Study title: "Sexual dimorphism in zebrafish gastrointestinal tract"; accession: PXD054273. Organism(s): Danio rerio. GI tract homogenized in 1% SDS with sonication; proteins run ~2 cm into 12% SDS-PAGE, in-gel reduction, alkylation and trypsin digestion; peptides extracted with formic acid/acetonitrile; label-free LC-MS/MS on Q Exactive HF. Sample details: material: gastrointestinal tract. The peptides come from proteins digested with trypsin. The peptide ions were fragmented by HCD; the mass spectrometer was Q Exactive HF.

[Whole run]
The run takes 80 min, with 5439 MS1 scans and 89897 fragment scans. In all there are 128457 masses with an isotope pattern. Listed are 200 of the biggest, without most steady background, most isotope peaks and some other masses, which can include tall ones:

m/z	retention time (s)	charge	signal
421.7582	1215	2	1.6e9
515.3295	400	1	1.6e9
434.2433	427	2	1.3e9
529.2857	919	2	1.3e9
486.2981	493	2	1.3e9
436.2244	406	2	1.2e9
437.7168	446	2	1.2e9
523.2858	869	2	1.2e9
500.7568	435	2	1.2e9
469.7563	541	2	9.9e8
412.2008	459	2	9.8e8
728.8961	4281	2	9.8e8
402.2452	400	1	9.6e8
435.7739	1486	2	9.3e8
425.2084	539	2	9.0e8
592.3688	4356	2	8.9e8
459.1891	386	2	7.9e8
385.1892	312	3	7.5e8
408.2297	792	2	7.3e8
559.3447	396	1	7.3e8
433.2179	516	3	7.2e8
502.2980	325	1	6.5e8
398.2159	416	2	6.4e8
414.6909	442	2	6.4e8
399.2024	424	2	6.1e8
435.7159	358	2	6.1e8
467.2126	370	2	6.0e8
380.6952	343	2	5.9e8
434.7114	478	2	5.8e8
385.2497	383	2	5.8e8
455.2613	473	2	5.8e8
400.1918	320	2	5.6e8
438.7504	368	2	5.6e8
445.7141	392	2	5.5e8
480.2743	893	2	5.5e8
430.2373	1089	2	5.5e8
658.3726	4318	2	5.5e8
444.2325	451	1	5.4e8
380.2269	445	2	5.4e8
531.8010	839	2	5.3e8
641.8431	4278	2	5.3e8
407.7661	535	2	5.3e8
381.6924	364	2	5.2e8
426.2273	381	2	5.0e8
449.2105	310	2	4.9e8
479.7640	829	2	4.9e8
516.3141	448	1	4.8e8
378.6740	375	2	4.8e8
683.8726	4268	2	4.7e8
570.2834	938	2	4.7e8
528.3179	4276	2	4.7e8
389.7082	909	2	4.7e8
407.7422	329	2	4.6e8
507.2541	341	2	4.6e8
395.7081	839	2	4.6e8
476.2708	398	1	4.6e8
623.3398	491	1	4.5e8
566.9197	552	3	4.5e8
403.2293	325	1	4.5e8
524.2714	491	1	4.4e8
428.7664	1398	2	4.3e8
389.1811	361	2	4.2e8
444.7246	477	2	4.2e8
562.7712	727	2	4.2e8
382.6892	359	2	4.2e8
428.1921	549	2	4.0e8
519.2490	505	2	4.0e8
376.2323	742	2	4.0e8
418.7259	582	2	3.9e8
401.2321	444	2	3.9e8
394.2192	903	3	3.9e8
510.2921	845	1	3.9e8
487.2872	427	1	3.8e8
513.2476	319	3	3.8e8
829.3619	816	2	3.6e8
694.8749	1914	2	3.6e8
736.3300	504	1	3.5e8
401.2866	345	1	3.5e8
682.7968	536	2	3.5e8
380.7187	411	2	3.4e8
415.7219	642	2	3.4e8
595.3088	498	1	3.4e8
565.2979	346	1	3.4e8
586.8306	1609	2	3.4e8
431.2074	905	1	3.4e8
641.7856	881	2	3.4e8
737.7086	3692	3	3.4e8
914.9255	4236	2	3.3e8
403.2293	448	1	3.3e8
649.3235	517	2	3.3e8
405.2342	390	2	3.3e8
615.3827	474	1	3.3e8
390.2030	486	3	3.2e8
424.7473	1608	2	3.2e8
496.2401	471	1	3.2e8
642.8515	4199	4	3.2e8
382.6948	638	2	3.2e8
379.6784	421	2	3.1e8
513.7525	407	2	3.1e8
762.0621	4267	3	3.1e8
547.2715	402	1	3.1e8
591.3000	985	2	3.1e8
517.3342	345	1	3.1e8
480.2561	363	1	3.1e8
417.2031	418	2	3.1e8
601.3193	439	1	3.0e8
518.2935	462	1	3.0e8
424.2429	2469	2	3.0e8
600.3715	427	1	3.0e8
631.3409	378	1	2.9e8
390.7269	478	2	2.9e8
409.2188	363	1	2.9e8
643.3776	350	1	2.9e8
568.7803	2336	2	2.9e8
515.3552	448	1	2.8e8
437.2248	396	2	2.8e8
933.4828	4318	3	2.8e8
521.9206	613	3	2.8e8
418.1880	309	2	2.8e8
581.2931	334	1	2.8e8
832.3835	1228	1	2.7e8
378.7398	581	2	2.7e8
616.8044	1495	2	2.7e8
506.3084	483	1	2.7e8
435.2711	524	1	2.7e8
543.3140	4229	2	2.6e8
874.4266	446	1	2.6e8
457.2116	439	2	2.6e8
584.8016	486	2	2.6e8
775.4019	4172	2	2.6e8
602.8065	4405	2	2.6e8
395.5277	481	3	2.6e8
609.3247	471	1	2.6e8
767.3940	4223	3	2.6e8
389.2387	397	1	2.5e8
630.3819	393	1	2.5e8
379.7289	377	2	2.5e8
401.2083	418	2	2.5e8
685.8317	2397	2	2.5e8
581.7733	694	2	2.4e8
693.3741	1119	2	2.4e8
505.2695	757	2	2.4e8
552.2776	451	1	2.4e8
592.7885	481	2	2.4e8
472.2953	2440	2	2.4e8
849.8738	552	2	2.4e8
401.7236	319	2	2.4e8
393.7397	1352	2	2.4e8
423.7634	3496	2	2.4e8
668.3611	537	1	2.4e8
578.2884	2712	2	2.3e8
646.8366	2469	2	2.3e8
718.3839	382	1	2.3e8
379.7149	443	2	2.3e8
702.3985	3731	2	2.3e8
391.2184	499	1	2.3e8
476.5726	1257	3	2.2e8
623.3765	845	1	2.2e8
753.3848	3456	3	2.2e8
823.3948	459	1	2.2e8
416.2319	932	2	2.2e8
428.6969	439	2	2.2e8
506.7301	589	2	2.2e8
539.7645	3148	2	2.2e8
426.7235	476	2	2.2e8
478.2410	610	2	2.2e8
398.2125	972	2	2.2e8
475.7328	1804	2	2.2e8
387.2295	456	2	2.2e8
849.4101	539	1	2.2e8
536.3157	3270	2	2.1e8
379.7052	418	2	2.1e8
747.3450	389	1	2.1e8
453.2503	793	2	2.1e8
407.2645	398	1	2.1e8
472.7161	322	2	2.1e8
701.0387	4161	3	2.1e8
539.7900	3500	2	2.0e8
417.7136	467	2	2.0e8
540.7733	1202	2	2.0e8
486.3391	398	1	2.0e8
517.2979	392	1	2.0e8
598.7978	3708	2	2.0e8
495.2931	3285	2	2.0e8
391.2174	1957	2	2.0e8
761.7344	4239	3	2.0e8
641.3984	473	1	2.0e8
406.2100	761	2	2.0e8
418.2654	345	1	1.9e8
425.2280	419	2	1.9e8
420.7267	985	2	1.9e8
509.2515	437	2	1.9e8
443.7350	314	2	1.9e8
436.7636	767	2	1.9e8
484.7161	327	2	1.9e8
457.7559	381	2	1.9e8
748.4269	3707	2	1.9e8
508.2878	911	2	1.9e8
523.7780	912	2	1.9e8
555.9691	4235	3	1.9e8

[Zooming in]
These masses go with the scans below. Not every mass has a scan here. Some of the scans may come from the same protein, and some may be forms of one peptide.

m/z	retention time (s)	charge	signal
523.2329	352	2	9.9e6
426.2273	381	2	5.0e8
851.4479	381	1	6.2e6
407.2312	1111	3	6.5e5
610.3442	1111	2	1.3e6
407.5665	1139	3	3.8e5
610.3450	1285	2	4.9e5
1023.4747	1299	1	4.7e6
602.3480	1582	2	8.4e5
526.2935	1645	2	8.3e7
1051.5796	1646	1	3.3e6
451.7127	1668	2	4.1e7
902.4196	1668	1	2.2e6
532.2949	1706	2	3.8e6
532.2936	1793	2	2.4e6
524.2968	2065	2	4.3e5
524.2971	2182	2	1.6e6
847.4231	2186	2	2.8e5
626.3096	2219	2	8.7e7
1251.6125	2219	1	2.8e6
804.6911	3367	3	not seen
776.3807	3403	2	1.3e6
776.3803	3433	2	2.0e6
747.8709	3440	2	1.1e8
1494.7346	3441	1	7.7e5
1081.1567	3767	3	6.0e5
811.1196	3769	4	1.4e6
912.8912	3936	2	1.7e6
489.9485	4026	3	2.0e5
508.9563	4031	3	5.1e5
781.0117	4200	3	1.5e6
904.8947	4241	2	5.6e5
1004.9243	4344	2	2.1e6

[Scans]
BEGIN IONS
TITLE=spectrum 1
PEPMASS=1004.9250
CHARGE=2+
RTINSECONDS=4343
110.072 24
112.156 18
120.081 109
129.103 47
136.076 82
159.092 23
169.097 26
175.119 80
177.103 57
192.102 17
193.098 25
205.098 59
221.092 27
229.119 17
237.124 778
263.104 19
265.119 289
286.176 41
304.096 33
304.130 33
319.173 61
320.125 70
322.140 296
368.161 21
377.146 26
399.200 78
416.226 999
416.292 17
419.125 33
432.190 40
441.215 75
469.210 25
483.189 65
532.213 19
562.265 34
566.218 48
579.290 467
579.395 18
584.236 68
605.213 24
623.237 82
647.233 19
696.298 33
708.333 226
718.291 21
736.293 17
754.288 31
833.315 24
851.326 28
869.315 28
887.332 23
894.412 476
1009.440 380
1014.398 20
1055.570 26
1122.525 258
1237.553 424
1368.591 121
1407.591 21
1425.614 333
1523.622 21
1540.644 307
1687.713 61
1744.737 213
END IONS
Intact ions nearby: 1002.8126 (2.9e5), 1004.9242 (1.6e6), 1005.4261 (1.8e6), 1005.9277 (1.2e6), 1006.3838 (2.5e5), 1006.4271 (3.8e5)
Assignments: 175.119 = y1; 319.173 = y3; 416.226 = y4; 579.290 = y5; 708.333 = y6; 894.412 = y7; 1009.440 = y8; 1122.525 = y9; 1237.553 = y10; 1368.591 = y11; 1425.614 = y12; 1540.644 = y13; 1687.713 = y14; 1744.737 = y15; 265.119 = b2; 322.140 = b3; 469.210 = b4; 584.236 = b5; 887.332 = b8; 399.200 = y4-NH3; 562.265 = y5-NH3; 1407.591 = y12-H2O; 1523.622 = y13-NH3; 304.130 = b3-H2O; 754.288 = b7-H2O; 869.315 = b8-H2O; 237.124 = a2; 441.215 = a4; 177.103 = int. GF-CO; 193.098 = int. YG-CO; 205.098 = int. GF; 221.092 = int. YG; 229.119 = int. DL; 263.104 = int. FD; 304.096 = int. DGM; 320.125 = int. GFD; 368.161 = int. YGF; 377.146 = int. GFDG; 419.125 = int. DGMD; 483.189 = int. YGFD; 120.081 = imm(F); 136.076 = imm(Y); 159.092 = imm(W)
Proposed peptide: TYGFDGMDLDWEYPGSR
How sure: very strong

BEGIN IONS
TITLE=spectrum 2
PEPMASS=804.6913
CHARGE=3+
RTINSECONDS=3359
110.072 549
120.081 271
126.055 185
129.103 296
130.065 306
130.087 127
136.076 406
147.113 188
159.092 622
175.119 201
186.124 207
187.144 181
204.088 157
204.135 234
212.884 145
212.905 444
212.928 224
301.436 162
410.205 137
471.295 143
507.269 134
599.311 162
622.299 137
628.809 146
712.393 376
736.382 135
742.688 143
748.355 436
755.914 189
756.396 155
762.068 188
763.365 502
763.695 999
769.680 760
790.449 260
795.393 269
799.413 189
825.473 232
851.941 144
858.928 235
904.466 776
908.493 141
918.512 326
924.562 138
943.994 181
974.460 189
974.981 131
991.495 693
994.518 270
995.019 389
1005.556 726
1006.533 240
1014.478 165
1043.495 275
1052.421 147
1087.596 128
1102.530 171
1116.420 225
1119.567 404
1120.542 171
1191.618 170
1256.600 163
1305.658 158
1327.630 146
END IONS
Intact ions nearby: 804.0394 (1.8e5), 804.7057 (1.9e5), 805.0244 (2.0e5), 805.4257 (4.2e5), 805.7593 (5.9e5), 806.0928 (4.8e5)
Assignments: 147.113 = y1; 204.135 = y2; 471.295 = y5; 790.449 = y7; 918.512 = y8; 1005.556 = y9; 1191.618 = y10; 1305.658 = y11; 858.928 = y14++; 129.103 = y1-H2O; 130.087 = y1-NH3; 186.124 = y2-H2O; 120.081 = imm(F); 136.076 = imm(Y); 159.092 = imm(W)
Proposed peptide: SMEMGC[+57.0215]YFTNWSQYRPGIGK
How sure: strong

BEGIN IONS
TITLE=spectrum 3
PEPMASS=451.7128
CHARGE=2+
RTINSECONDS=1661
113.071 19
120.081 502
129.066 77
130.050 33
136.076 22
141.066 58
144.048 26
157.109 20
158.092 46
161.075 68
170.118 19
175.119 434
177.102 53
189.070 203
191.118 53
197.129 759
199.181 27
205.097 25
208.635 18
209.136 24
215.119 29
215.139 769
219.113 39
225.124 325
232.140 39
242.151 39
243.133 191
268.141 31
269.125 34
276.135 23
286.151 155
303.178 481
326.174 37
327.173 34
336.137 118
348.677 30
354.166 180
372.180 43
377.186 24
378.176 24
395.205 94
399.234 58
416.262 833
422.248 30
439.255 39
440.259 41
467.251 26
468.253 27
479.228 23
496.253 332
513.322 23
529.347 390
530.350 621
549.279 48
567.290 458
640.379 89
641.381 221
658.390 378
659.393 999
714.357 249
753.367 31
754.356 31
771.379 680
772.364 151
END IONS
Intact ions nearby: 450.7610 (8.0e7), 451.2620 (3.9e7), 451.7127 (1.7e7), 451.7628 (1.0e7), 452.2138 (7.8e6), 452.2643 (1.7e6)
Assignments: 175.119 = y1; 232.140 = y2; 395.205 = y3; 496.253 = y4; 567.290 = y5; 714.357 = y6; 771.379 = y7; 189.070 = b2; 336.137 = b3; 157.109 = y1-H2O; 158.092 = y1-NH3; 378.176 = y3-NH3; 479.228 = y4-NH3; 549.279 = y5-H2O; 348.677 = y6-H2O++; 753.367 = y7-H2O; 754.356 = y7-NH3; 377.186 = y7-H2O++; 161.075 = a2; 276.135 = int. GFA; 120.081 = imm(F); 136.076 = imm(Y)
Proposed peptide: MGFATYGR
How sure: very strong

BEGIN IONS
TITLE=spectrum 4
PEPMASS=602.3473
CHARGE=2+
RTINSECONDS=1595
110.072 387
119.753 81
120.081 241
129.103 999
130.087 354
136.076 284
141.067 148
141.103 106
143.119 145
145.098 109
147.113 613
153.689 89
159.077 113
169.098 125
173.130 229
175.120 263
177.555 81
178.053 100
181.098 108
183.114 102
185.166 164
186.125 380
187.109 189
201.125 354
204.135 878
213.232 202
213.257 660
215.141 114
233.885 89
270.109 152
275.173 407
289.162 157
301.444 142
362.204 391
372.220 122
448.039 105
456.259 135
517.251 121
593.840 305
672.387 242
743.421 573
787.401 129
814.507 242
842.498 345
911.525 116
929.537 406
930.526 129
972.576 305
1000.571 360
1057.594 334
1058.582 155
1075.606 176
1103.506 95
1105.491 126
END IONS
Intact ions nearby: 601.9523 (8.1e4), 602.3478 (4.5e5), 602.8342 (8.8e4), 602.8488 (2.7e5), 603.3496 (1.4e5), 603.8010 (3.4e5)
Assignments: 147.113 = y1; 204.135 = y2; 275.173 = y3; 362.204 = y4; 672.387 = b6; 743.421 = b7; 372.220 = b7++; 842.498 = b8; 929.537 = b9; 1000.571 = b10; 1057.594 = b11; 129.103 = y1-H2O; 130.087 = y1-NH3; 186.125 = y2-H2O; 187.109 = y2-NH3; 911.525 = b9-H2O; 456.259 = b9-H2O++; 814.507 = a8; 972.576 = a10; 593.840 = precursor-NH3++; 141.067 = int. SA-H2O; 159.077 = int. SA; 173.130 = int. LS-CO; 183.114 = int. LS-H2O; 201.125 = int. LS
Proposed peptide: RLMLSAAVSAGK
How sure: very strong

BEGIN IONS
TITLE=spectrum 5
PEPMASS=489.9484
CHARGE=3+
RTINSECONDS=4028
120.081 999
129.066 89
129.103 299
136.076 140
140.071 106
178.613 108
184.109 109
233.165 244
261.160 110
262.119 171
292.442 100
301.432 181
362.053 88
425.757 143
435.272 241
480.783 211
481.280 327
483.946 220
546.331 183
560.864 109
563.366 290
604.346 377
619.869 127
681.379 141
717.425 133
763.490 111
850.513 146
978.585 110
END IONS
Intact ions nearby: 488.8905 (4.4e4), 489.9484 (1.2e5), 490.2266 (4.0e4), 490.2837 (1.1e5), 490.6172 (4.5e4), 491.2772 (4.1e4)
Assignments: 435.272 = y3; 563.366 = y4; 763.490 = y6; 850.513 = y7; 425.757 = y7++; 978.585 = y8; 546.331 = y9++; 619.869 = y10++; 480.783 = y8-H2O++; 481.280 = y8-NH3++; 483.946 = precursor-H2O+++; 233.165 = int. FI-CO; 261.160 = int. FI; 120.081 = imm(F)
Proposed peptide: QTFIQSSIKFLR
How sure: very strong

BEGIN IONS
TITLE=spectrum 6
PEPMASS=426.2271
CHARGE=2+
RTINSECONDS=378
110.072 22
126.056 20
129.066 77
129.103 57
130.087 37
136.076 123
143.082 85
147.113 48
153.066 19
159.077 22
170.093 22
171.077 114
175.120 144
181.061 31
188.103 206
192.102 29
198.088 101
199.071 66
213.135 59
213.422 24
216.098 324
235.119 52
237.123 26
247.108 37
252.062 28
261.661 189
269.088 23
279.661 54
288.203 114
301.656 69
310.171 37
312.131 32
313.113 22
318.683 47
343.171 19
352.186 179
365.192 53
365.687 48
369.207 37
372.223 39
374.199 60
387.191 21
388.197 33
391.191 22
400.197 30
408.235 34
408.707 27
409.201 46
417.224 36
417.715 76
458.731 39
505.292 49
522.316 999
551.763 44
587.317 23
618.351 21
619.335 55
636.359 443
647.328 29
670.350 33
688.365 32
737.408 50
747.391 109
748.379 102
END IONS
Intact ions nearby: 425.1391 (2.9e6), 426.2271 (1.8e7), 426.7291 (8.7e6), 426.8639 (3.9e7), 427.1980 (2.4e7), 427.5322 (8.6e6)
Assignments: 175.120 = y1; 288.203 = y2; 522.316 = y4; 261.661 = y4++; 636.359 = y5; 318.683 = y5++; 737.408 = y6; 369.207 = y6++; 216.098 = b2; 408.235 = y3-NH3; 505.292 = y4-NH3; 619.335 = y5-NH3; 310.171 = y5-NH3++; 198.088 = b2-H2O; 199.071 = b2-NH3; 312.131 = b3-H2O; 313.113 = b3-NH3; 188.103 = a2; 417.224 = precursor-H2O++; 417.715 = precursor-NH3++; 235.119 = int. PH; 110.072 = imm(H)
Proposed peptide: NTNPHLR
How sure: very strong

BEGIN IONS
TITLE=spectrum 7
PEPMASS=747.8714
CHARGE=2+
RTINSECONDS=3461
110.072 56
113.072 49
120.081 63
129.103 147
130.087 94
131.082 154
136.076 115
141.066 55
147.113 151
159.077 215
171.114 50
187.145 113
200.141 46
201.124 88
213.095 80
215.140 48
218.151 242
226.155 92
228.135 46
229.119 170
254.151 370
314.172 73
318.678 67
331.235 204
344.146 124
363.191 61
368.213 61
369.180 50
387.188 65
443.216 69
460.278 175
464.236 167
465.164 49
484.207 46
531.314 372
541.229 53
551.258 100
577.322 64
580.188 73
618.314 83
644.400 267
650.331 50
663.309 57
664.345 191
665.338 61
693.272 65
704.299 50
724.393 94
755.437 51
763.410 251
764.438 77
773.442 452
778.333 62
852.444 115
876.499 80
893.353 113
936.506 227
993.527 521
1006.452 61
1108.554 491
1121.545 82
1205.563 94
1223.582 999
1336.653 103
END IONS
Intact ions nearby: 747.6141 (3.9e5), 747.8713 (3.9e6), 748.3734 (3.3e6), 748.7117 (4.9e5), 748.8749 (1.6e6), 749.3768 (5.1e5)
Assignments: 147.113 = y1; 218.151 = y2; 331.235 = y3; 460.278 = y4; 531.314 = y5; 644.400 = y6; 773.442 = y7; 936.506 = y8; 993.527 = y9; 1108.554 = y10; 1223.582 = y11; 159.077 = b2; 387.188 = b4; 129.103 = y1-H2O; 130.087 = y1-NH3; 200.141 = y2-H2O; 201.124 = y2-NH3; 755.437 = y7-H2O; 1205.563 = y11-H2O; 141.066 = b2-H2O; 254.151 = b3-H2O; 369.180 = b4-H2O; 484.207 = b5-H2O; 541.229 = b6-H2O; 131.082 = a2; 187.145 = int. TI-CO; 215.140 = int. TI; 229.119 = int. ID; 314.172 = int. EIA; 344.146 = int. IDD; 443.216 = int. EIAE; 465.164 = int. DGYE; 136.076 = imm(Y)
Proposed peptide: GTIDDGYEIAEIAK
How sure: very strong

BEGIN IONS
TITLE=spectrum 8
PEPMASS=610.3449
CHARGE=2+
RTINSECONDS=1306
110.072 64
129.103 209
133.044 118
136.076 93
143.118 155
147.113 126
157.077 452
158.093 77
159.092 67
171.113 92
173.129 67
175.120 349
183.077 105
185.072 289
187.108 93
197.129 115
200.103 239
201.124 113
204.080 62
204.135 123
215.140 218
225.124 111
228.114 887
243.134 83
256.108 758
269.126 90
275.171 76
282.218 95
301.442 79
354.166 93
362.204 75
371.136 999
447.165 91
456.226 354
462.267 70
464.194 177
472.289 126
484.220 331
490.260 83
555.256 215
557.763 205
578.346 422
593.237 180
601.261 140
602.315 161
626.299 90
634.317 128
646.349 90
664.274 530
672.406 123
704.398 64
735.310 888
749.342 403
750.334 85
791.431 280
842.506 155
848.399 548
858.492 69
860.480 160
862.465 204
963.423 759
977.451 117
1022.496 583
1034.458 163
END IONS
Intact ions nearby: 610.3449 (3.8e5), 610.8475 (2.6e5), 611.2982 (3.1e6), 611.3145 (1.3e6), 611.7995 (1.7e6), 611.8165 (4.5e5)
Against scan 4, the neutral mass is about 16.00 Da heavier. The peaks in common include scan 4's y1, y2, y3 and y4. Moved by the same mass: scan 4's b8 to 858.492.
Assignments: 147.113 = y1; 204.135 = y2; 275.171 = y3; 362.204 = y4; 858.492 = b8; 129.103 = y1-H2O; 187.108 = y2-NH3; 578.346 = precursor-CH4SO++
Proposed peptide: RLM[+15.9949]LSAAVSAGK
How sure: strong
Further peaks fit a co-eluting peptide: AQC[+57.0215]ASTILSDR (2+), giving 175.120 = y1; 200.103 = b2; 490.260 = y4; 704.398 = y6; 791.431 = y7; 862.465 = y8; 1022.496 = y9

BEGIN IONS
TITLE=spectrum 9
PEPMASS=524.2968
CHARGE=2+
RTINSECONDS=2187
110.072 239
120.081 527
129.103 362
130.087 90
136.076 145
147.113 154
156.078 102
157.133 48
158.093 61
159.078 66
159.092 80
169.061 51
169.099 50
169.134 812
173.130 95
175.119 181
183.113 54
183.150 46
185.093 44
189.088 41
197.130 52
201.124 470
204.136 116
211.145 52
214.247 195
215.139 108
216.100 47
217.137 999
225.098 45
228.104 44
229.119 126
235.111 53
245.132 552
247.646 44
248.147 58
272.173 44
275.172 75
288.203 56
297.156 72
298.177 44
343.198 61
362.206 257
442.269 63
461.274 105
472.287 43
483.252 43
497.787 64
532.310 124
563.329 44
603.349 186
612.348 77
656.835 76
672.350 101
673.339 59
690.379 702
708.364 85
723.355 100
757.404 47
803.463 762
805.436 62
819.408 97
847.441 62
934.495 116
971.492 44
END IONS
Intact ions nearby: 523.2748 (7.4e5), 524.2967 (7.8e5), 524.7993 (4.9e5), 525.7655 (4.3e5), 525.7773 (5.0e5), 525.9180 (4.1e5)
Relative to scan 4, the neutral mass is about 156.10 Da lighter. Shared peaks include that scan's y1, y2, y3 and y4.
Assignments: 147.113 = y1; 204.136 = y2; 275.172 = y3; 362.206 = y4; 461.274 = y5; 532.310 = y6; 603.349 = y7; 690.379 = y8; 803.463 = y9; 934.495 = y10; 245.132 = b2; 129.103 = y1-H2O; 130.087 = y1-NH3; 217.137 = a2; 159.078 = int. SA; 173.130 = int. LS-CO; 183.113 = int. LS-H2O; 201.124 = int. LS; 216.100 = int. SAG; 343.198 = int. LSAA
Proposed peptide: LMLSAAVSAGK
How sure: very strong

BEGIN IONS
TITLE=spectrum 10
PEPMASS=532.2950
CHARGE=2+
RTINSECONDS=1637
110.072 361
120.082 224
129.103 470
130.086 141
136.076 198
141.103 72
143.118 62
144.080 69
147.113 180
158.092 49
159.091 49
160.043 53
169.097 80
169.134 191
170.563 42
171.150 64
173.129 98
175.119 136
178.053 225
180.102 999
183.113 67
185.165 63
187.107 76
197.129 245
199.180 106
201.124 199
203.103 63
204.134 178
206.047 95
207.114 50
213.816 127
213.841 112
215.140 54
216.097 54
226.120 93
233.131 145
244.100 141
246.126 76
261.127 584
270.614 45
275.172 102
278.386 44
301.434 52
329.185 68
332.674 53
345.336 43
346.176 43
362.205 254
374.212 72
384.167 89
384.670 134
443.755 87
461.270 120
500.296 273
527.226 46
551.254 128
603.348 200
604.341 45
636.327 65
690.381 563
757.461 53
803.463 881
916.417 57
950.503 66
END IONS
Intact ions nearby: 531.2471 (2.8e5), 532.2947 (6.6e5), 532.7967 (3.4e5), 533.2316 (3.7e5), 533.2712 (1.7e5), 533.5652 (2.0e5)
Against scan 9, the neutral mass is about 16.00 Da heavier. The peaks in common include scan 9's y1, y2, y3, y4, y5, y7, y8 and y9. Moved by the same mass: scan 9's b2 to 261.127, y10 to 950.503.
Assignments: 147.113 = y1; 204.134 = y2; 275.172 = y3; 362.205 = y4; 461.270 = y5; 603.348 = y7; 690.381 = y8; 803.463 = y9; 950.503 = y10; 261.127 = b2; 374.212 = b3; 129.103 = y1-H2O; 130.086 = y1-NH3; 187.107 = y2-NH3; 197.129 = b2-CH4SO; 233.131 = a2; 500.296 = precursor-CH4SO++; 216.097 = int. SAG; 329.185 = int. SAAV
Proposed peptide: LM[+15.9949]LSAAVSAGK
How sure: very strong

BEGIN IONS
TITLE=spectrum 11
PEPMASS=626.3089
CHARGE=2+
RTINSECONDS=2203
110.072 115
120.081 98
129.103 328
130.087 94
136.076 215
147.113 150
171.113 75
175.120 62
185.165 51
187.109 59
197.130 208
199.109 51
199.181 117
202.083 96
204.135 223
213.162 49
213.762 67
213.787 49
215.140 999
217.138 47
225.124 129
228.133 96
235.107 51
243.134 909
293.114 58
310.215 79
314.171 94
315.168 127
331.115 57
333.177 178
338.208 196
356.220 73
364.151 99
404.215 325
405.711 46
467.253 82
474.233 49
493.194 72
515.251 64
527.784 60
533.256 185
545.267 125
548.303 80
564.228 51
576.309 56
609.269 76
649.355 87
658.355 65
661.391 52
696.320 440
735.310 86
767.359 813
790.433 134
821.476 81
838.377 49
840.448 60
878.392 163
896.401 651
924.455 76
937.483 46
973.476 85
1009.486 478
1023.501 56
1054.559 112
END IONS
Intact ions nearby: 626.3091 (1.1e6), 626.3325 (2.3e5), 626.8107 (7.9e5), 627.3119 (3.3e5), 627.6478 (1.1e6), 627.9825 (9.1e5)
Assignments: 147.113 = y1; 204.135 = y2; 333.177 = y3; 404.215 = y4; 533.256 = y5; 696.320 = y6; 767.359 = y7; 896.401 = y8; 1009.486 = y9; 243.134 = b2; 356.220 = b3; 129.103 = y1-H2O; 130.087 = y1-NH3; 187.109 = y2-NH3; 315.168 = y3-H2O; 515.251 = y5-H2O; 878.392 = y8-H2O; 225.124 = b2-H2O; 338.208 = b3-H2O; 467.253 = b4-H2O; 215.140 = a2; 235.107 = int. AY; 293.114 = int. YE; 314.171 = int. LEA; 364.151 = int. EAY; 493.194 = int. EAYE; 136.076 = imm(Y)
Proposed peptide: ELLEAYEAEGK
How sure: very strong

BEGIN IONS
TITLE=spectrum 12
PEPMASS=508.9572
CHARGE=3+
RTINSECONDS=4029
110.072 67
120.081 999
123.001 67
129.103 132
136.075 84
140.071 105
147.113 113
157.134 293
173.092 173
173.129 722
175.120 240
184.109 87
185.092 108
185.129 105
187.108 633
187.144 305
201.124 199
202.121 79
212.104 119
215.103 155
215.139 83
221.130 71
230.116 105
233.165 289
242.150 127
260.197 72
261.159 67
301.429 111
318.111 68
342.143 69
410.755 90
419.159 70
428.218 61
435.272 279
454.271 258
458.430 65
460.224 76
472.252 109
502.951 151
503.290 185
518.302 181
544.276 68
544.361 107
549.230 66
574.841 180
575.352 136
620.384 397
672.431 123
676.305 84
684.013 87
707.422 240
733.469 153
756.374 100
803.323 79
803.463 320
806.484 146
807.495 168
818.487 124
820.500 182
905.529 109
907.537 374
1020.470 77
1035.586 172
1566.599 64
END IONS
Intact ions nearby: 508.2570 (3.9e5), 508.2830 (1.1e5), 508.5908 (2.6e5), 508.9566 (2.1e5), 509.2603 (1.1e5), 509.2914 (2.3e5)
Against scan 5, the neutral mass is about 57.03 Da heavier. Shared peaks include that scan's y3. Shifted by that mass, divided by the ion's charge: that scan's y4 to 620.384, y6 to 820.500, y7 to 907.537, y7++ to 454.271, y9++ to 574.841.
Assignments: 175.120 = y1; 435.272 = y3; 620.384 = y4; 733.469 = y5; 820.500 = y6; 410.755 = y6++; 907.537 = y7; 454.271 = y7++; 1035.586 = y8; 518.302 = y8++; 574.841 = y9++; 230.116 = b2; 803.463 = y6-NH3; 212.104 = b2-H2O; 472.252 = b4-H2O; 202.121 = a2; 502.951 = precursor-H2O+++; 503.290 = precursor-NH3+++; 173.129 = int. SI-CO; 201.124 = int. SI; 233.165 = int. FI-CO; 242.150 = int. IQ; 261.159 = int. FI; 120.081 = imm(F)
Proposed peptide: QTFIQSSIK[+57.0215]FLR
How sure: strong

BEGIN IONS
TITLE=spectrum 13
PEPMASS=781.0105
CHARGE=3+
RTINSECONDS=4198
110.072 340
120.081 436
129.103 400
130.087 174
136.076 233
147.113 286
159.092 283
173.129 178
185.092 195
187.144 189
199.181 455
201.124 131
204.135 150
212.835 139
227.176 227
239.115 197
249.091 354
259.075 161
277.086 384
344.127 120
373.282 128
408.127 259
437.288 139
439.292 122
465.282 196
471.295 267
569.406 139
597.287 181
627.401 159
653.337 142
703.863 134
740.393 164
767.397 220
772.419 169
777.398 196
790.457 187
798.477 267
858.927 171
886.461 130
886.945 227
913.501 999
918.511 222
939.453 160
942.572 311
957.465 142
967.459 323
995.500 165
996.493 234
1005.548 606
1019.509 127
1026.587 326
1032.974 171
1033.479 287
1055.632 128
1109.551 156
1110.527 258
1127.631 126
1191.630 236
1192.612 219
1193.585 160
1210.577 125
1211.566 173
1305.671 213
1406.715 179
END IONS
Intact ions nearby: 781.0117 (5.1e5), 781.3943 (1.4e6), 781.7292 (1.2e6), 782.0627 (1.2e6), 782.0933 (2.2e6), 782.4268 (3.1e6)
Compared with scan 2, the neutral mass is about 71.04 Da lighter. The peaks in common include scan 2's y2, y5, y7, y8, y9, y10, y11 and y14++.
Assignments: 147.113 = y1; 204.135 = y2; 471.295 = y5; 627.401 = y6; 790.457 = y7; 918.511 = y8; 1005.548 = y9; 1191.630 = y10; 1305.671 = y11; 653.337 = y11++; 1406.715 = y12; 703.863 = y12++; 777.398 = y13++; 858.927 = y14++; 967.459 = y16++; 1032.974 = y17++; 277.086 = b2; 408.127 = b3; 129.103 = y1-H2O; 130.087 = y1-NH3; 259.075 = b2-H2O; 344.127 = b3-CH4SO; 249.091 = a2; 120.081 = imm(F); 136.076 = imm(Y); 159.092 = imm(W); 1033.479 = y17++ isotope
Proposed peptide: M[+15.9949]EMGC[+57.0215]YFTNWSQYRPGIGK
How sure: very strong

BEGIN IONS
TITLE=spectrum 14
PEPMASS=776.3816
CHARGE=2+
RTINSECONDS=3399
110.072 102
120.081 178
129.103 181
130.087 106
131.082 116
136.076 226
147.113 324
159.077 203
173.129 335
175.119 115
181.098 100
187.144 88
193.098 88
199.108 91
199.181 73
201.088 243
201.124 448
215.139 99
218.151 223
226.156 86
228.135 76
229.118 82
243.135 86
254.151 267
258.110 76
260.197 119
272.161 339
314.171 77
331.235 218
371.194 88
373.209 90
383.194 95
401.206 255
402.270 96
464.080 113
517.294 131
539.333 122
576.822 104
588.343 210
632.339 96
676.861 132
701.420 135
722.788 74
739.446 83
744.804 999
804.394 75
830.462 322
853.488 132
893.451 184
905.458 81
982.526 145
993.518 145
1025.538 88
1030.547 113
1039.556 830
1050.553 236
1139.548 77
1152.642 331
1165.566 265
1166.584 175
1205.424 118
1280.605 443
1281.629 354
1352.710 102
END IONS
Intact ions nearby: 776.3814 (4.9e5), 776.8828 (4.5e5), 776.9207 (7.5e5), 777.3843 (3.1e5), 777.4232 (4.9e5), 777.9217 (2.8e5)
Relative to scan 7, the neutral mass is about 57.02 Da heavier. Recurring here: that scan's b2, y1, y2 and y3. Shifted by that mass: scan 7's y4 to 517.294, y6 to 701.420, y7 to 830.462, y8 to 993.518, y9 to 1050.553.
Assignments: 147.113 = y1; 218.151 = y2; 331.235 = y3; 517.294 = y4; 701.420 = y6; 830.462 = y7; 993.518 = y8; 1050.553 = y9; 1165.566 = y10; 1280.605 = y11; 159.077 = b2; 272.161 = b3; 129.103 = y1-H2O; 130.087 = y1-NH3; 201.124 = y2-NH3; 254.151 = b3-H2O; 131.082 = a2; 314.171 = int. EIA; 371.194 = int. IAE[+57.0215]; 136.076 = imm(Y)
Proposed peptide: GTIDDGYEIAE[+57.0215]IAK
How sure: strong

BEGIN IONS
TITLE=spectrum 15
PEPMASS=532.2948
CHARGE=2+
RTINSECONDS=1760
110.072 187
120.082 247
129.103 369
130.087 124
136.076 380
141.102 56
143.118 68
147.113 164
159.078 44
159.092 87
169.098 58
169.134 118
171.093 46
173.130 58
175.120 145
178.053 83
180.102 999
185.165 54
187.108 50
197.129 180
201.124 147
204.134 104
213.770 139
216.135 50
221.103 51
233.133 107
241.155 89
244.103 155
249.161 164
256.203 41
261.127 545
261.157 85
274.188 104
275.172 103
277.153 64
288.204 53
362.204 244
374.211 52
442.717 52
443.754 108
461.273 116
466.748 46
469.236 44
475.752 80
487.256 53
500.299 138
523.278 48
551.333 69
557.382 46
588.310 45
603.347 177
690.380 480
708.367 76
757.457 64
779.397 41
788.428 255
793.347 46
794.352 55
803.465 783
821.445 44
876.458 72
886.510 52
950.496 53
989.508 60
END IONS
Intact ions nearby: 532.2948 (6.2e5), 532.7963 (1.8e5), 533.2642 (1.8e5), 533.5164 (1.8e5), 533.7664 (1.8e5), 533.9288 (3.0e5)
The same precursor as scan 10, but 2 min later. The peaks in common include scan 10's y2, y3, y4, y5, y7, y8, y9 and y10.
Assignments: 147.113 = y1; 204.134 = y2; 275.172 = y3; 362.204 = y4; 461.273 = y5; 603.347 = y7; 690.380 = y8; 803.465 = y9; 950.496 = y10; 475.752 = y10++; 261.127 = b2; 374.211 = b3; 129.103 = y1-H2O; 130.087 = y1-NH3; 187.108 = y2-NH3; 443.754 = y10-CH4SO++; 466.748 = y10-H2O++; 197.129 = b2-CH4SO; 233.133 = a2; 500.299 = precursor-CH4SO++
Proposed peptide: LM[+15.9949]LSAAVSAGK
How sure: very strong

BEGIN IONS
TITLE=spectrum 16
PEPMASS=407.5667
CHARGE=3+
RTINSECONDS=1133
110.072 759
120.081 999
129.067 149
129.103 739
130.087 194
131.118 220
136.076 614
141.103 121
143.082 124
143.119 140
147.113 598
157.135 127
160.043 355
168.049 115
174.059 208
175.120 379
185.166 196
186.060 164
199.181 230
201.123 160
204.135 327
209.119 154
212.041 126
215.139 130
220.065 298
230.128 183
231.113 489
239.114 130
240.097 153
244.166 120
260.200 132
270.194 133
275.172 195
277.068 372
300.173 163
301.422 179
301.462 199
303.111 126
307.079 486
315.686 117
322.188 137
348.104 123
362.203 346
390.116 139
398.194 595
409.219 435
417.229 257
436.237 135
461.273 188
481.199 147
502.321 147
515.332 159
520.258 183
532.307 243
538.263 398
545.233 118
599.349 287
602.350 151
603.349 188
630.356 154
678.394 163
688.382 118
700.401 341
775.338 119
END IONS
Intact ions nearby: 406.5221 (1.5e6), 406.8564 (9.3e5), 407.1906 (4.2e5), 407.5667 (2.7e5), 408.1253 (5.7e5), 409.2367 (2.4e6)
Assignments: 147.113 = y1; 204.135 = y2; 275.172 = y3; 362.203 = y4; 461.273 = y5; 532.307 = y6; 603.349 = y7; 270.194 = b2; 417.229 = b3; 209.119 = b3++; 688.382 = b6; 129.103 = y1-H2O; 130.087 = y1-NH3; 300.173 = b5-H2O++
Proposed peptide: RLM[+15.9949]LSAAVSAGK as its M+1 isotope
How sure: very strong

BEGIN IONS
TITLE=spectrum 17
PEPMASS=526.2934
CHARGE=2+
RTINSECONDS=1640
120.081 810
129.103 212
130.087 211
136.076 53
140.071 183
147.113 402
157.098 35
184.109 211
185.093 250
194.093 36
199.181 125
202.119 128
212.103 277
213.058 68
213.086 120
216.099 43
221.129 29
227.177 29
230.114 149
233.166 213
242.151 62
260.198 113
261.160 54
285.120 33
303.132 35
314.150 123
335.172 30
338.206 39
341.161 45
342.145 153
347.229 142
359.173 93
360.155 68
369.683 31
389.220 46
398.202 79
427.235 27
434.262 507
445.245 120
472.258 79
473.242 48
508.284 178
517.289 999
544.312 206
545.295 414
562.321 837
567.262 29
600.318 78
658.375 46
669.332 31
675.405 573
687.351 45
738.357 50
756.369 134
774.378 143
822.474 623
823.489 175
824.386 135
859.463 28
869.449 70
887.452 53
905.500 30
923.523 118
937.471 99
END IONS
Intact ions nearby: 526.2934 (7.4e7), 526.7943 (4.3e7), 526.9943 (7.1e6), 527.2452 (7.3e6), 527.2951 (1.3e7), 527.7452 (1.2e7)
Against scan 5, the neutral mass is about 416.25 Da lighter. Shifted by that mass, divided by the ion's charge: that scan's y4 to 147.113 (y1 here), y7 to 434.262 (y4 here), y8 to 562.321 (y5 here), y9++ to 338.206 (y6++ here).
Assignments: 147.113 = y1; 260.198 = y2; 347.229 = y3; 434.262 = y4; 562.321 = y5; 675.405 = y6; 338.206 = y6++; 822.474 = y7; 923.523 = y8; 230.114 = b2; 129.103 = y1-H2O; 130.087 = y1-NH3; 544.312 = y5-H2O; 545.295 = y5-NH3; 658.375 = y6-NH3; 212.103 = b2-H2O; 213.086 = b2-NH3; 359.173 = b3-H2O; 360.155 = b3-NH3; 472.258 = b4-H2O; 473.242 = b4-NH3; 600.318 = b5-H2O; 687.351 = b6-H2O; 774.378 = b7-H2O; 202.119 = a2; 517.289 = precursor-H2O++; 216.099 = int. QS; 233.166 = int. FI-CO; 242.151 = int. IQ; 261.160 = int. FI; 285.120 = int. QSS-H2O; 303.132 = int. QSS; 389.220 = int. FIQ; 120.081 = imm(F)
Proposed peptide: QTFIQSSIK
How sure: very strong

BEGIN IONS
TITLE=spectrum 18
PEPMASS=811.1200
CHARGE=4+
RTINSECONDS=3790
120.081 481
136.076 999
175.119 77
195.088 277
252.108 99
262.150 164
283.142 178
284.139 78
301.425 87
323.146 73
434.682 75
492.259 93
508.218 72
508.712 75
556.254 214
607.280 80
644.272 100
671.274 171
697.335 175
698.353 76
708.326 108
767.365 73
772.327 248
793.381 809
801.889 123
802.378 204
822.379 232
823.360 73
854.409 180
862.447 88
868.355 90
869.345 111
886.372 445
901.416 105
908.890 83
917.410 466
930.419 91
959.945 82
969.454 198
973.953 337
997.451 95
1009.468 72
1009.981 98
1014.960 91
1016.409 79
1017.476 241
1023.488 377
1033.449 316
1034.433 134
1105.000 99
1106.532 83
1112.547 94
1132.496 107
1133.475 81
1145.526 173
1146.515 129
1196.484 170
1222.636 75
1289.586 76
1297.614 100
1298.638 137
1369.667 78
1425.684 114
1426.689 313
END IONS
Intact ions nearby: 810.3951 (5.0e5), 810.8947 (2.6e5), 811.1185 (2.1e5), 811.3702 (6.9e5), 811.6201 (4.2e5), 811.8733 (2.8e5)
Assignments: 175.119 = y1; 556.254 = y4; 671.274 = y5; 772.327 = y6; 886.372 = y7; 1033.449 = y8; 1196.484 = y9; 644.272 = b6; 854.409 = b8; 1017.476 = b9; 1145.526 = b10; 1289.586 = b12; 917.410 = b17++; 973.953 = b18++; 1023.488 = b19++; 1105.000 = b20++; 492.259 = y4-CH4SO; 607.280 = y5-CH4SO; 708.326 = y6-CH4SO; 868.355 = y7-H2O; 869.345 = y7-NH3; 434.682 = y7-H2O++; 1016.409 = y8-NH3; 508.218 = y8-H2O++; 508.712 = y8-NH3++; 1132.496 = y9-CH4SO; 822.379 = b15-H2O++; 908.890 = b17-NH3++; 1014.960 = b19-NH3++; 195.088 = int. GH; 252.108 = int. HN; 120.081 = imm(F); 136.076 = imm(Y)
Proposed peptide: FTGHNSPLYQGSKDEGDLVYFNTDYAM[+15.9949]R
How sure: very strong

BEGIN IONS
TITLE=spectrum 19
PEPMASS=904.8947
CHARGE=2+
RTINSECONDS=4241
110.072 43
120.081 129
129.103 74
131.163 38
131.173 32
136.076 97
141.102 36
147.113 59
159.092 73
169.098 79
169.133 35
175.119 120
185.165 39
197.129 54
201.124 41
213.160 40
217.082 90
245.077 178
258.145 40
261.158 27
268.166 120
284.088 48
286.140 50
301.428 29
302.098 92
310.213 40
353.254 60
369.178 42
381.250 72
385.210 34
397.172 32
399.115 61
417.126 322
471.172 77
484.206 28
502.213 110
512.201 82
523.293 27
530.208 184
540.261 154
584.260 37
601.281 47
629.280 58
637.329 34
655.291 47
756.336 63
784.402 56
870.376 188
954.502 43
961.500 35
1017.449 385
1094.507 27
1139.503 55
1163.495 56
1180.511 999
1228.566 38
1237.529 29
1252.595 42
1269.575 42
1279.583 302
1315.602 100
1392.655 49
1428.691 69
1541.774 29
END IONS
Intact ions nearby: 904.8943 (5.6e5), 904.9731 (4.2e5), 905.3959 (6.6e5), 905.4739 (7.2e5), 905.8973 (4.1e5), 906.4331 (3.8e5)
Assignments: 175.119 = y1; 540.261 = y4; 655.291 = y5; 756.336 = y6; 870.376 = y7; 1017.449 = y8; 1180.511 = y9; 1279.583 = y10; 1392.655 = y11; 245.077 = b2; 302.098 = b3; 417.126 = b4; 530.208 = b5; 629.280 = b6; 1163.495 = y9-NH3; 284.088 = b3-H2O; 399.115 = b4-H2O; 512.201 = b5-H2O; 217.082 = a2; 502.213 = a5; 601.281 = a6; 185.165 = int. LV-CO; 213.160 = int. LV; 286.140 = int. GDL; 385.210 = int. GDLV; 523.293 = int. LVYF; 120.081 = imm(F); 136.076 = imm(Y)
Proposed peptide: DEGDLVYFNTDYAMR
How sure: very strong
Further peaks fit a co-eluting peptide: APVIISNC[+57.0215]GIFNTFQK (2+), giving 147.113 = y1; 169.098 = b2; 268.166 = b3; 381.250 = b4; 637.329 = y5; 784.402 = y6; 954.502 = y8; 1428.691 = y12; 1541.774 = y13

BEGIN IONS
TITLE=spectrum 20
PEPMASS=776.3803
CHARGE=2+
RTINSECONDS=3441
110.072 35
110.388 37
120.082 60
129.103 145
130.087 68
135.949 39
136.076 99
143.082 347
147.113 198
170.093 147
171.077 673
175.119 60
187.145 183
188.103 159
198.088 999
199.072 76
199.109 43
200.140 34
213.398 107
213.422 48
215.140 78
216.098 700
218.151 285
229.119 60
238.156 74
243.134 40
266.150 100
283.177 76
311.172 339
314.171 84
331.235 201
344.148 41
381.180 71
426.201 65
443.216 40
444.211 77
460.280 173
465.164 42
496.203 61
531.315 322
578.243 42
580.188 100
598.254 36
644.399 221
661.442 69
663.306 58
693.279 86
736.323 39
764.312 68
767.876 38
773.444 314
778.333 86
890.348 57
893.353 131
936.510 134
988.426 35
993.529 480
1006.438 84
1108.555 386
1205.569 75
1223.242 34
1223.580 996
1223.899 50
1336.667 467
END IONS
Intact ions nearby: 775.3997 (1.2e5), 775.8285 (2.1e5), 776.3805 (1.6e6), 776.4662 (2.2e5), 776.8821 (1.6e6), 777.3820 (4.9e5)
Same precursor as scan 14. A modification may sit on another residue here, which would move the fragments between the two sites. Shared peaks include that scan's y1, y2 and y3.
Assignments: 147.113 = y1; 218.151 = y2; 331.235 = y3; 460.280 = y4; 531.315 = y5; 644.399 = y6; 773.444 = y7; 936.510 = y8; 993.529 = y9; 1108.555 = y10; 1223.580 = y11; 1336.667 = y12; 216.098 = b2; 444.211 = b4; 129.103 = y1-H2O; 130.087 = y1-NH3; 200.140 = y2-H2O; 1205.569 = y11-H2O; 198.088 = b2-H2O; 311.172 = b3-H2O; 426.201 = b4-H2O; 598.254 = b6-H2O; 890.348 = b8-H2O; 188.103 = a2; 767.876 = precursor-NH3++; 187.145 = int. TI-CO; 215.140 = int. TI; 229.119 = int. ID; 243.134 = int. EI; 314.171 = int. EIA; 344.148 = int. IDD; 443.216 = int. EIAE; 465.164 = int. DGYE; 136.076 = imm(Y)
Proposed peptide: [+57.0215]-GTIDDGYEIAEIAK
How sure: weak

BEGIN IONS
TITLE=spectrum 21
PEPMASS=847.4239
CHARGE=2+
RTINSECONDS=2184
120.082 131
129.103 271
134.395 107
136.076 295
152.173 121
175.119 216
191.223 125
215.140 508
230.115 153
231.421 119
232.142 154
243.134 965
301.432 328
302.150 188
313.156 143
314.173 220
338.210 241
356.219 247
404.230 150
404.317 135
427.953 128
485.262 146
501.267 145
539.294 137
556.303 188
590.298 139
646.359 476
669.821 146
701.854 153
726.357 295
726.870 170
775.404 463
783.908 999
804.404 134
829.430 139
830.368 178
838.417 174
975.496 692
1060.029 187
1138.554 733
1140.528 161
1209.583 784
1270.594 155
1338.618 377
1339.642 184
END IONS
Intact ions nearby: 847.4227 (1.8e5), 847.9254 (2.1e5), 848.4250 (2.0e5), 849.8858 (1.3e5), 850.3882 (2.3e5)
Against scan 11, this peptide measures about 442.23 Da heavier. Shared peaks include scan 11's b2 and b3. Moved by the same mass: that scan's y2 to 646.359 (y6 here), y3 to 775.404 (y7 here), y5 to 975.496 (y9 here), y6 to 1138.554 (y10 here), y7 to 1209.583 (y11 here).
Assignments: 175.119 = y1; 232.142 = y2; 404.230 = y4; 646.359 = y6; 775.404 = y7; 975.496 = y9; 1138.554 = y10; 1209.583 = y11; 1338.618 = y12; 669.821 = y12++; 726.357 = y13++; 243.134 = b2; 356.219 = b3; 485.262 = b4; 556.303 = b5; 829.430 = y8-NH3; 338.210 = b3-H2O; 215.140 = a2; 838.417 = precursor-H2O++; 230.115 = int. ATG; 314.173 = int. LEA; 136.076 = imm(Y)
Proposed peptide: ELLEAYEAEGK[+57.0215]ATGR
How sure: moderate

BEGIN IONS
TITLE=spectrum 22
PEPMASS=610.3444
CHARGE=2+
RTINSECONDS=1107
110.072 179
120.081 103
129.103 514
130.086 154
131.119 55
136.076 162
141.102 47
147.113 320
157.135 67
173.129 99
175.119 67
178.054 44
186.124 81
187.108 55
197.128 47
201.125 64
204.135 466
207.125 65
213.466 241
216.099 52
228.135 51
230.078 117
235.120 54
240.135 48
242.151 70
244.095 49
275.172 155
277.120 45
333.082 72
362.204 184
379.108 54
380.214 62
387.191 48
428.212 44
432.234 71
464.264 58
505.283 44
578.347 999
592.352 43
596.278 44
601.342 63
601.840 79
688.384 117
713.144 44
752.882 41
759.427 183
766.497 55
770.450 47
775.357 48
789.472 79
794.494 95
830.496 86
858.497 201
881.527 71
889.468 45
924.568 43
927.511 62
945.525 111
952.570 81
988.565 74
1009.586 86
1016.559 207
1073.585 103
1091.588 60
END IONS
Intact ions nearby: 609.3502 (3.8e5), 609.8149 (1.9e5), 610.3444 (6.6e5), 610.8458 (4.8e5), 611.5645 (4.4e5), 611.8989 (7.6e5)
The same precursor as scan 8, but 3 min earlier. The peaks in common include that scan's b8, y1, y2, y3 and y4.
Assignments: 147.113 = y1; 204.135 = y2; 275.172 = y3; 362.204 = y4; 688.384 = b6; 759.427 = b7; 380.214 = b7++; 858.497 = b8; 945.525 = b9; 1016.559 = b10; 1073.585 = b11; 129.103 = y1-H2O; 130.086 = y1-NH3; 186.124 = y2-H2O; 187.108 = y2-NH3; 794.494 = b8-CH4SO; 881.527 = b9-CH4SO; 927.511 = b9-H2O; 464.264 = b9-H2O++; 1009.586 = b11-CH4SO; 830.496 = a8; 988.565 = a10; 578.347 = precursor-CH4SO++; 601.342 = precursor-H2O++; 601.840 = precursor-NH3++; 216.099 = int. SAG; 242.151 = int. AAV
Proposed peptide: RLM[+15.9949]LSAAVSAGK
How sure: very strong

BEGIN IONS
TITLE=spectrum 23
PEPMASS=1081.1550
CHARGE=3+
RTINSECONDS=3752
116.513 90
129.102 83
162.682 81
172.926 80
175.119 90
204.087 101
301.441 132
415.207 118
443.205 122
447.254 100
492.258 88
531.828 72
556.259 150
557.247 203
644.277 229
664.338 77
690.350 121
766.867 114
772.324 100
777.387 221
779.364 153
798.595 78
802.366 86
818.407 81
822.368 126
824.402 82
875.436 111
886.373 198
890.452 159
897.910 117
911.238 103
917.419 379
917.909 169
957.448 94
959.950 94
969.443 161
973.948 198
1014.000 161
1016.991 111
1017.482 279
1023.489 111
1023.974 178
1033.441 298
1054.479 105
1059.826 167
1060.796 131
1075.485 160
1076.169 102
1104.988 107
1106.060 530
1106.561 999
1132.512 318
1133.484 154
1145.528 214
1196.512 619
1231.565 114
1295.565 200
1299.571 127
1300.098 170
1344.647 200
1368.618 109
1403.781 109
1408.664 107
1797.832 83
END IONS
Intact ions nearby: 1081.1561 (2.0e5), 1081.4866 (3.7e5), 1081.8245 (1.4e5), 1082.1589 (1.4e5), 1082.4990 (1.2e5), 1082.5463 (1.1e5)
The same neutral mass as scan 18, at another charge. Recurring here: scan 18's b17++, b18++, b19++, y1, y4, y6, y7 and y8.
Assignments: 175.119 = y1; 556.259 = y4; 772.324 = y6; 886.373 = y7; 1033.441 = y8; 1196.512 = y9; 1295.565 = y10; 1408.664 = y11; 1299.571 = y22++; 443.205 = b4; 557.247 = b5; 644.277 = b6; 1017.482 = b9; 1145.528 = b10; 766.867 = b14++; 917.419 = b17++; 973.948 = b18++; 1023.489 = b19++; 492.258 = y4-CH4SO; 969.443 = y8-CH4SO; 1132.512 = y9-CH4SO; 822.368 = b15-H2O++; 415.207 = a4; 1059.826 = precursor-CH4SO+++; 1075.485 = precursor-NH3+++
Proposed peptide: FTGHNSPLYQGSKDEGDLVYFNTDYAM[+15.9949]R
How sure: very strong

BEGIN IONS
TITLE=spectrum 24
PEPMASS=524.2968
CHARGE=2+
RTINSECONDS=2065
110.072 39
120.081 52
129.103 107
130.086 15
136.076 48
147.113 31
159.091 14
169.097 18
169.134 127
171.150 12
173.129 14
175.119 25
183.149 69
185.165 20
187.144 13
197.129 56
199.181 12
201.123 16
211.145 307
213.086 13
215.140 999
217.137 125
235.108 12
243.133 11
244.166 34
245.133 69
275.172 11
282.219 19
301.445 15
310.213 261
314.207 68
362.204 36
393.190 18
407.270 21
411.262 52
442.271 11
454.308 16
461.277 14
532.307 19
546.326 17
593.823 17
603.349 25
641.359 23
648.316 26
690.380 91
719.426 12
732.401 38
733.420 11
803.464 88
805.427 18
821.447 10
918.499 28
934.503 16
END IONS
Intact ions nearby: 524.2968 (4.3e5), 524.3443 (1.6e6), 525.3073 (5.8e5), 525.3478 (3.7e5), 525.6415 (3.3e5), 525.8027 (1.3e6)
The same precursor as scan 9, but 2 min earlier. Recurring here: scan 9's y3, y4, y5, y6, y7, y8, y9 and y10.
Assignments: 147.113 = y1; 275.172 = y3; 362.204 = y4; 461.277 = y5; 532.307 = y6; 603.349 = y7; 690.380 = y8; 803.464 = y9; 934.503 = y10; 245.133 = b2; 129.103 = y1-H2O; 130.086 = y1-NH3; 217.137 = a2
Proposed peptide: LMLSAAVSAGK
How sure: very strong

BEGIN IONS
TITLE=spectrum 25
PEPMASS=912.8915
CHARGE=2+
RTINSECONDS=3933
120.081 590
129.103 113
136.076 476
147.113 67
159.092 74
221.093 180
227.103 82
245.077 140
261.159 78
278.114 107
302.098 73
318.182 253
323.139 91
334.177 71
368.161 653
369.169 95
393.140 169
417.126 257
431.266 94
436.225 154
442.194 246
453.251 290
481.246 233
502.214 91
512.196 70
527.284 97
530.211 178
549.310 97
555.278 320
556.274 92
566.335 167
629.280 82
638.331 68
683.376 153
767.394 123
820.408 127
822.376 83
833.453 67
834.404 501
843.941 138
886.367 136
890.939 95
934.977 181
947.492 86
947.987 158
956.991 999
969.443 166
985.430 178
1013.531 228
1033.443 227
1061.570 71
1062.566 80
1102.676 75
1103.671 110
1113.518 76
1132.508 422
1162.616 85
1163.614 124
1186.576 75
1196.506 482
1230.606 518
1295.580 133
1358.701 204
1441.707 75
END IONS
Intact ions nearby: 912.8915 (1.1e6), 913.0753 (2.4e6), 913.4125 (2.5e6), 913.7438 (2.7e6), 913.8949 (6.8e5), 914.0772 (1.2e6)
Relative to scan 19, this peptide measures about 15.99 Da heavier. Shared peaks include scan 19's b2, b3, b4, b5 and b6. Moved by the same mass: scan 19's y7 to 886.367, y8 to 1033.443, y9 to 1196.506, y10 to 1295.580.
Assignments: 886.367 = y7; 1033.443 = y8; 1196.506 = y9; 1295.580 = y10; 245.077 = b2; 302.098 = b3; 417.126 = b4; 530.211 = b5; 629.280 = b6; 822.376 = y7-CH4SO; 969.443 = y8-CH4SO; 1132.508 = y9-CH4SO; 512.196 = b5-H2O; 502.214 = a5; 120.081 = imm(F); 136.076 = imm(Y)
Proposed peptide: DEGDLVYFNTDYAM[+15.9949]R
How sure: very strong

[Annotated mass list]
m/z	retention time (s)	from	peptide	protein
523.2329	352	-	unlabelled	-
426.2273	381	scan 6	NTNPHLR	chia.2
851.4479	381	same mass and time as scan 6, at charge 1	NTNPHLR	chia.2
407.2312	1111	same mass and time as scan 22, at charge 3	RLM[+15.9949]LSAAVSAGK	chia.2
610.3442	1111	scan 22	RLM[+15.9949]LSAAVSAGK	chia.2
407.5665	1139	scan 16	RLM[+15.9949]LSAAVSAGK as its M+1 isotope	chia.2
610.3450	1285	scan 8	RLM[+15.9949]LSAAVSAGK	chia.2
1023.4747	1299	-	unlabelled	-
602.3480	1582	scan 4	RLMLSAAVSAGK	chia.2
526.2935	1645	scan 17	QTFIQSSIK	chia.2
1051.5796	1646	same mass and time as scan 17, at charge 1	QTFIQSSIK	chia.2
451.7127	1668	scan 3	MGFATYGR	chia.2
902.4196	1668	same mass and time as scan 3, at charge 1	MGFATYGR	chia.2
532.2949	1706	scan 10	LM[+15.9949]LSAAVSAGK	chia.2
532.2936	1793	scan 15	LM[+15.9949]LSAAVSAGK	chia.2
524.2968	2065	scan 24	LMLSAAVSAGK	chia.2
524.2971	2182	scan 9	LMLSAAVSAGK	chia.2
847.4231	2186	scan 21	ELLEAYEAEGK[+57.0215]ATGR (uncertain)	chia.2, if the peptide is right
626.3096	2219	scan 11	ELLEAYEAEGK	chia.2
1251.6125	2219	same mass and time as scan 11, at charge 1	ELLEAYEAEGK	chia.2
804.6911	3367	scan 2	SMEMGC[+57.0215]YFTNWSQYRPGIGK	chia.2
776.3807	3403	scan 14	GTIDDGYEIAE[+57.0215]IAK	chia.2
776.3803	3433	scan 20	[+57.0215]-GTIDDGYEIAEIAK (uncertain)	chia.2, if the peptide is right
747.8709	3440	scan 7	GTIDDGYEIAEIAK	chia.2
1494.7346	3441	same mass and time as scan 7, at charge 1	GTIDDGYEIAEIAK	chia.2
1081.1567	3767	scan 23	FTGHNSPLYQGSKDEGDLVYFNTDYAM[+15.9949]R	chia.2
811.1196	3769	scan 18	FTGHNSPLYQGSKDEGDLVYFNTDYAM[+15.9949]R	chia.2
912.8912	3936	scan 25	DEGDLVYFNTDYAM[+15.9949]R	chia.2
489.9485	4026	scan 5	QTFIQSSIKFLR	chia.2
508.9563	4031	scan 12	QTFIQSSIK[+57.0215]FLR	chia.2
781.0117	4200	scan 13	M[+15.9949]EMGC[+57.0215]YFTNWSQYRPGIGK	chia.2
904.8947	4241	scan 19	DEGDLVYFNTDYAMR	chia.2
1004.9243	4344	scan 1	TYGFDGMDLDWEYPGSR	chia.2

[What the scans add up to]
- Scans 1, 2, 3, 4, 5, 6, 7, 8, 9, 10, 11, 12, 13, 14, 15, 16, 17, 18, 19, 22, 23, 24 and 25: 13 peptides of chitinase (chia.2, Q6P006). These scans cover residues 20-39, 85-91, 117-145, 161-171, 177-202, 221-248 and 262-269 of its 470 residues. Scans 20 and 21 may belong here too.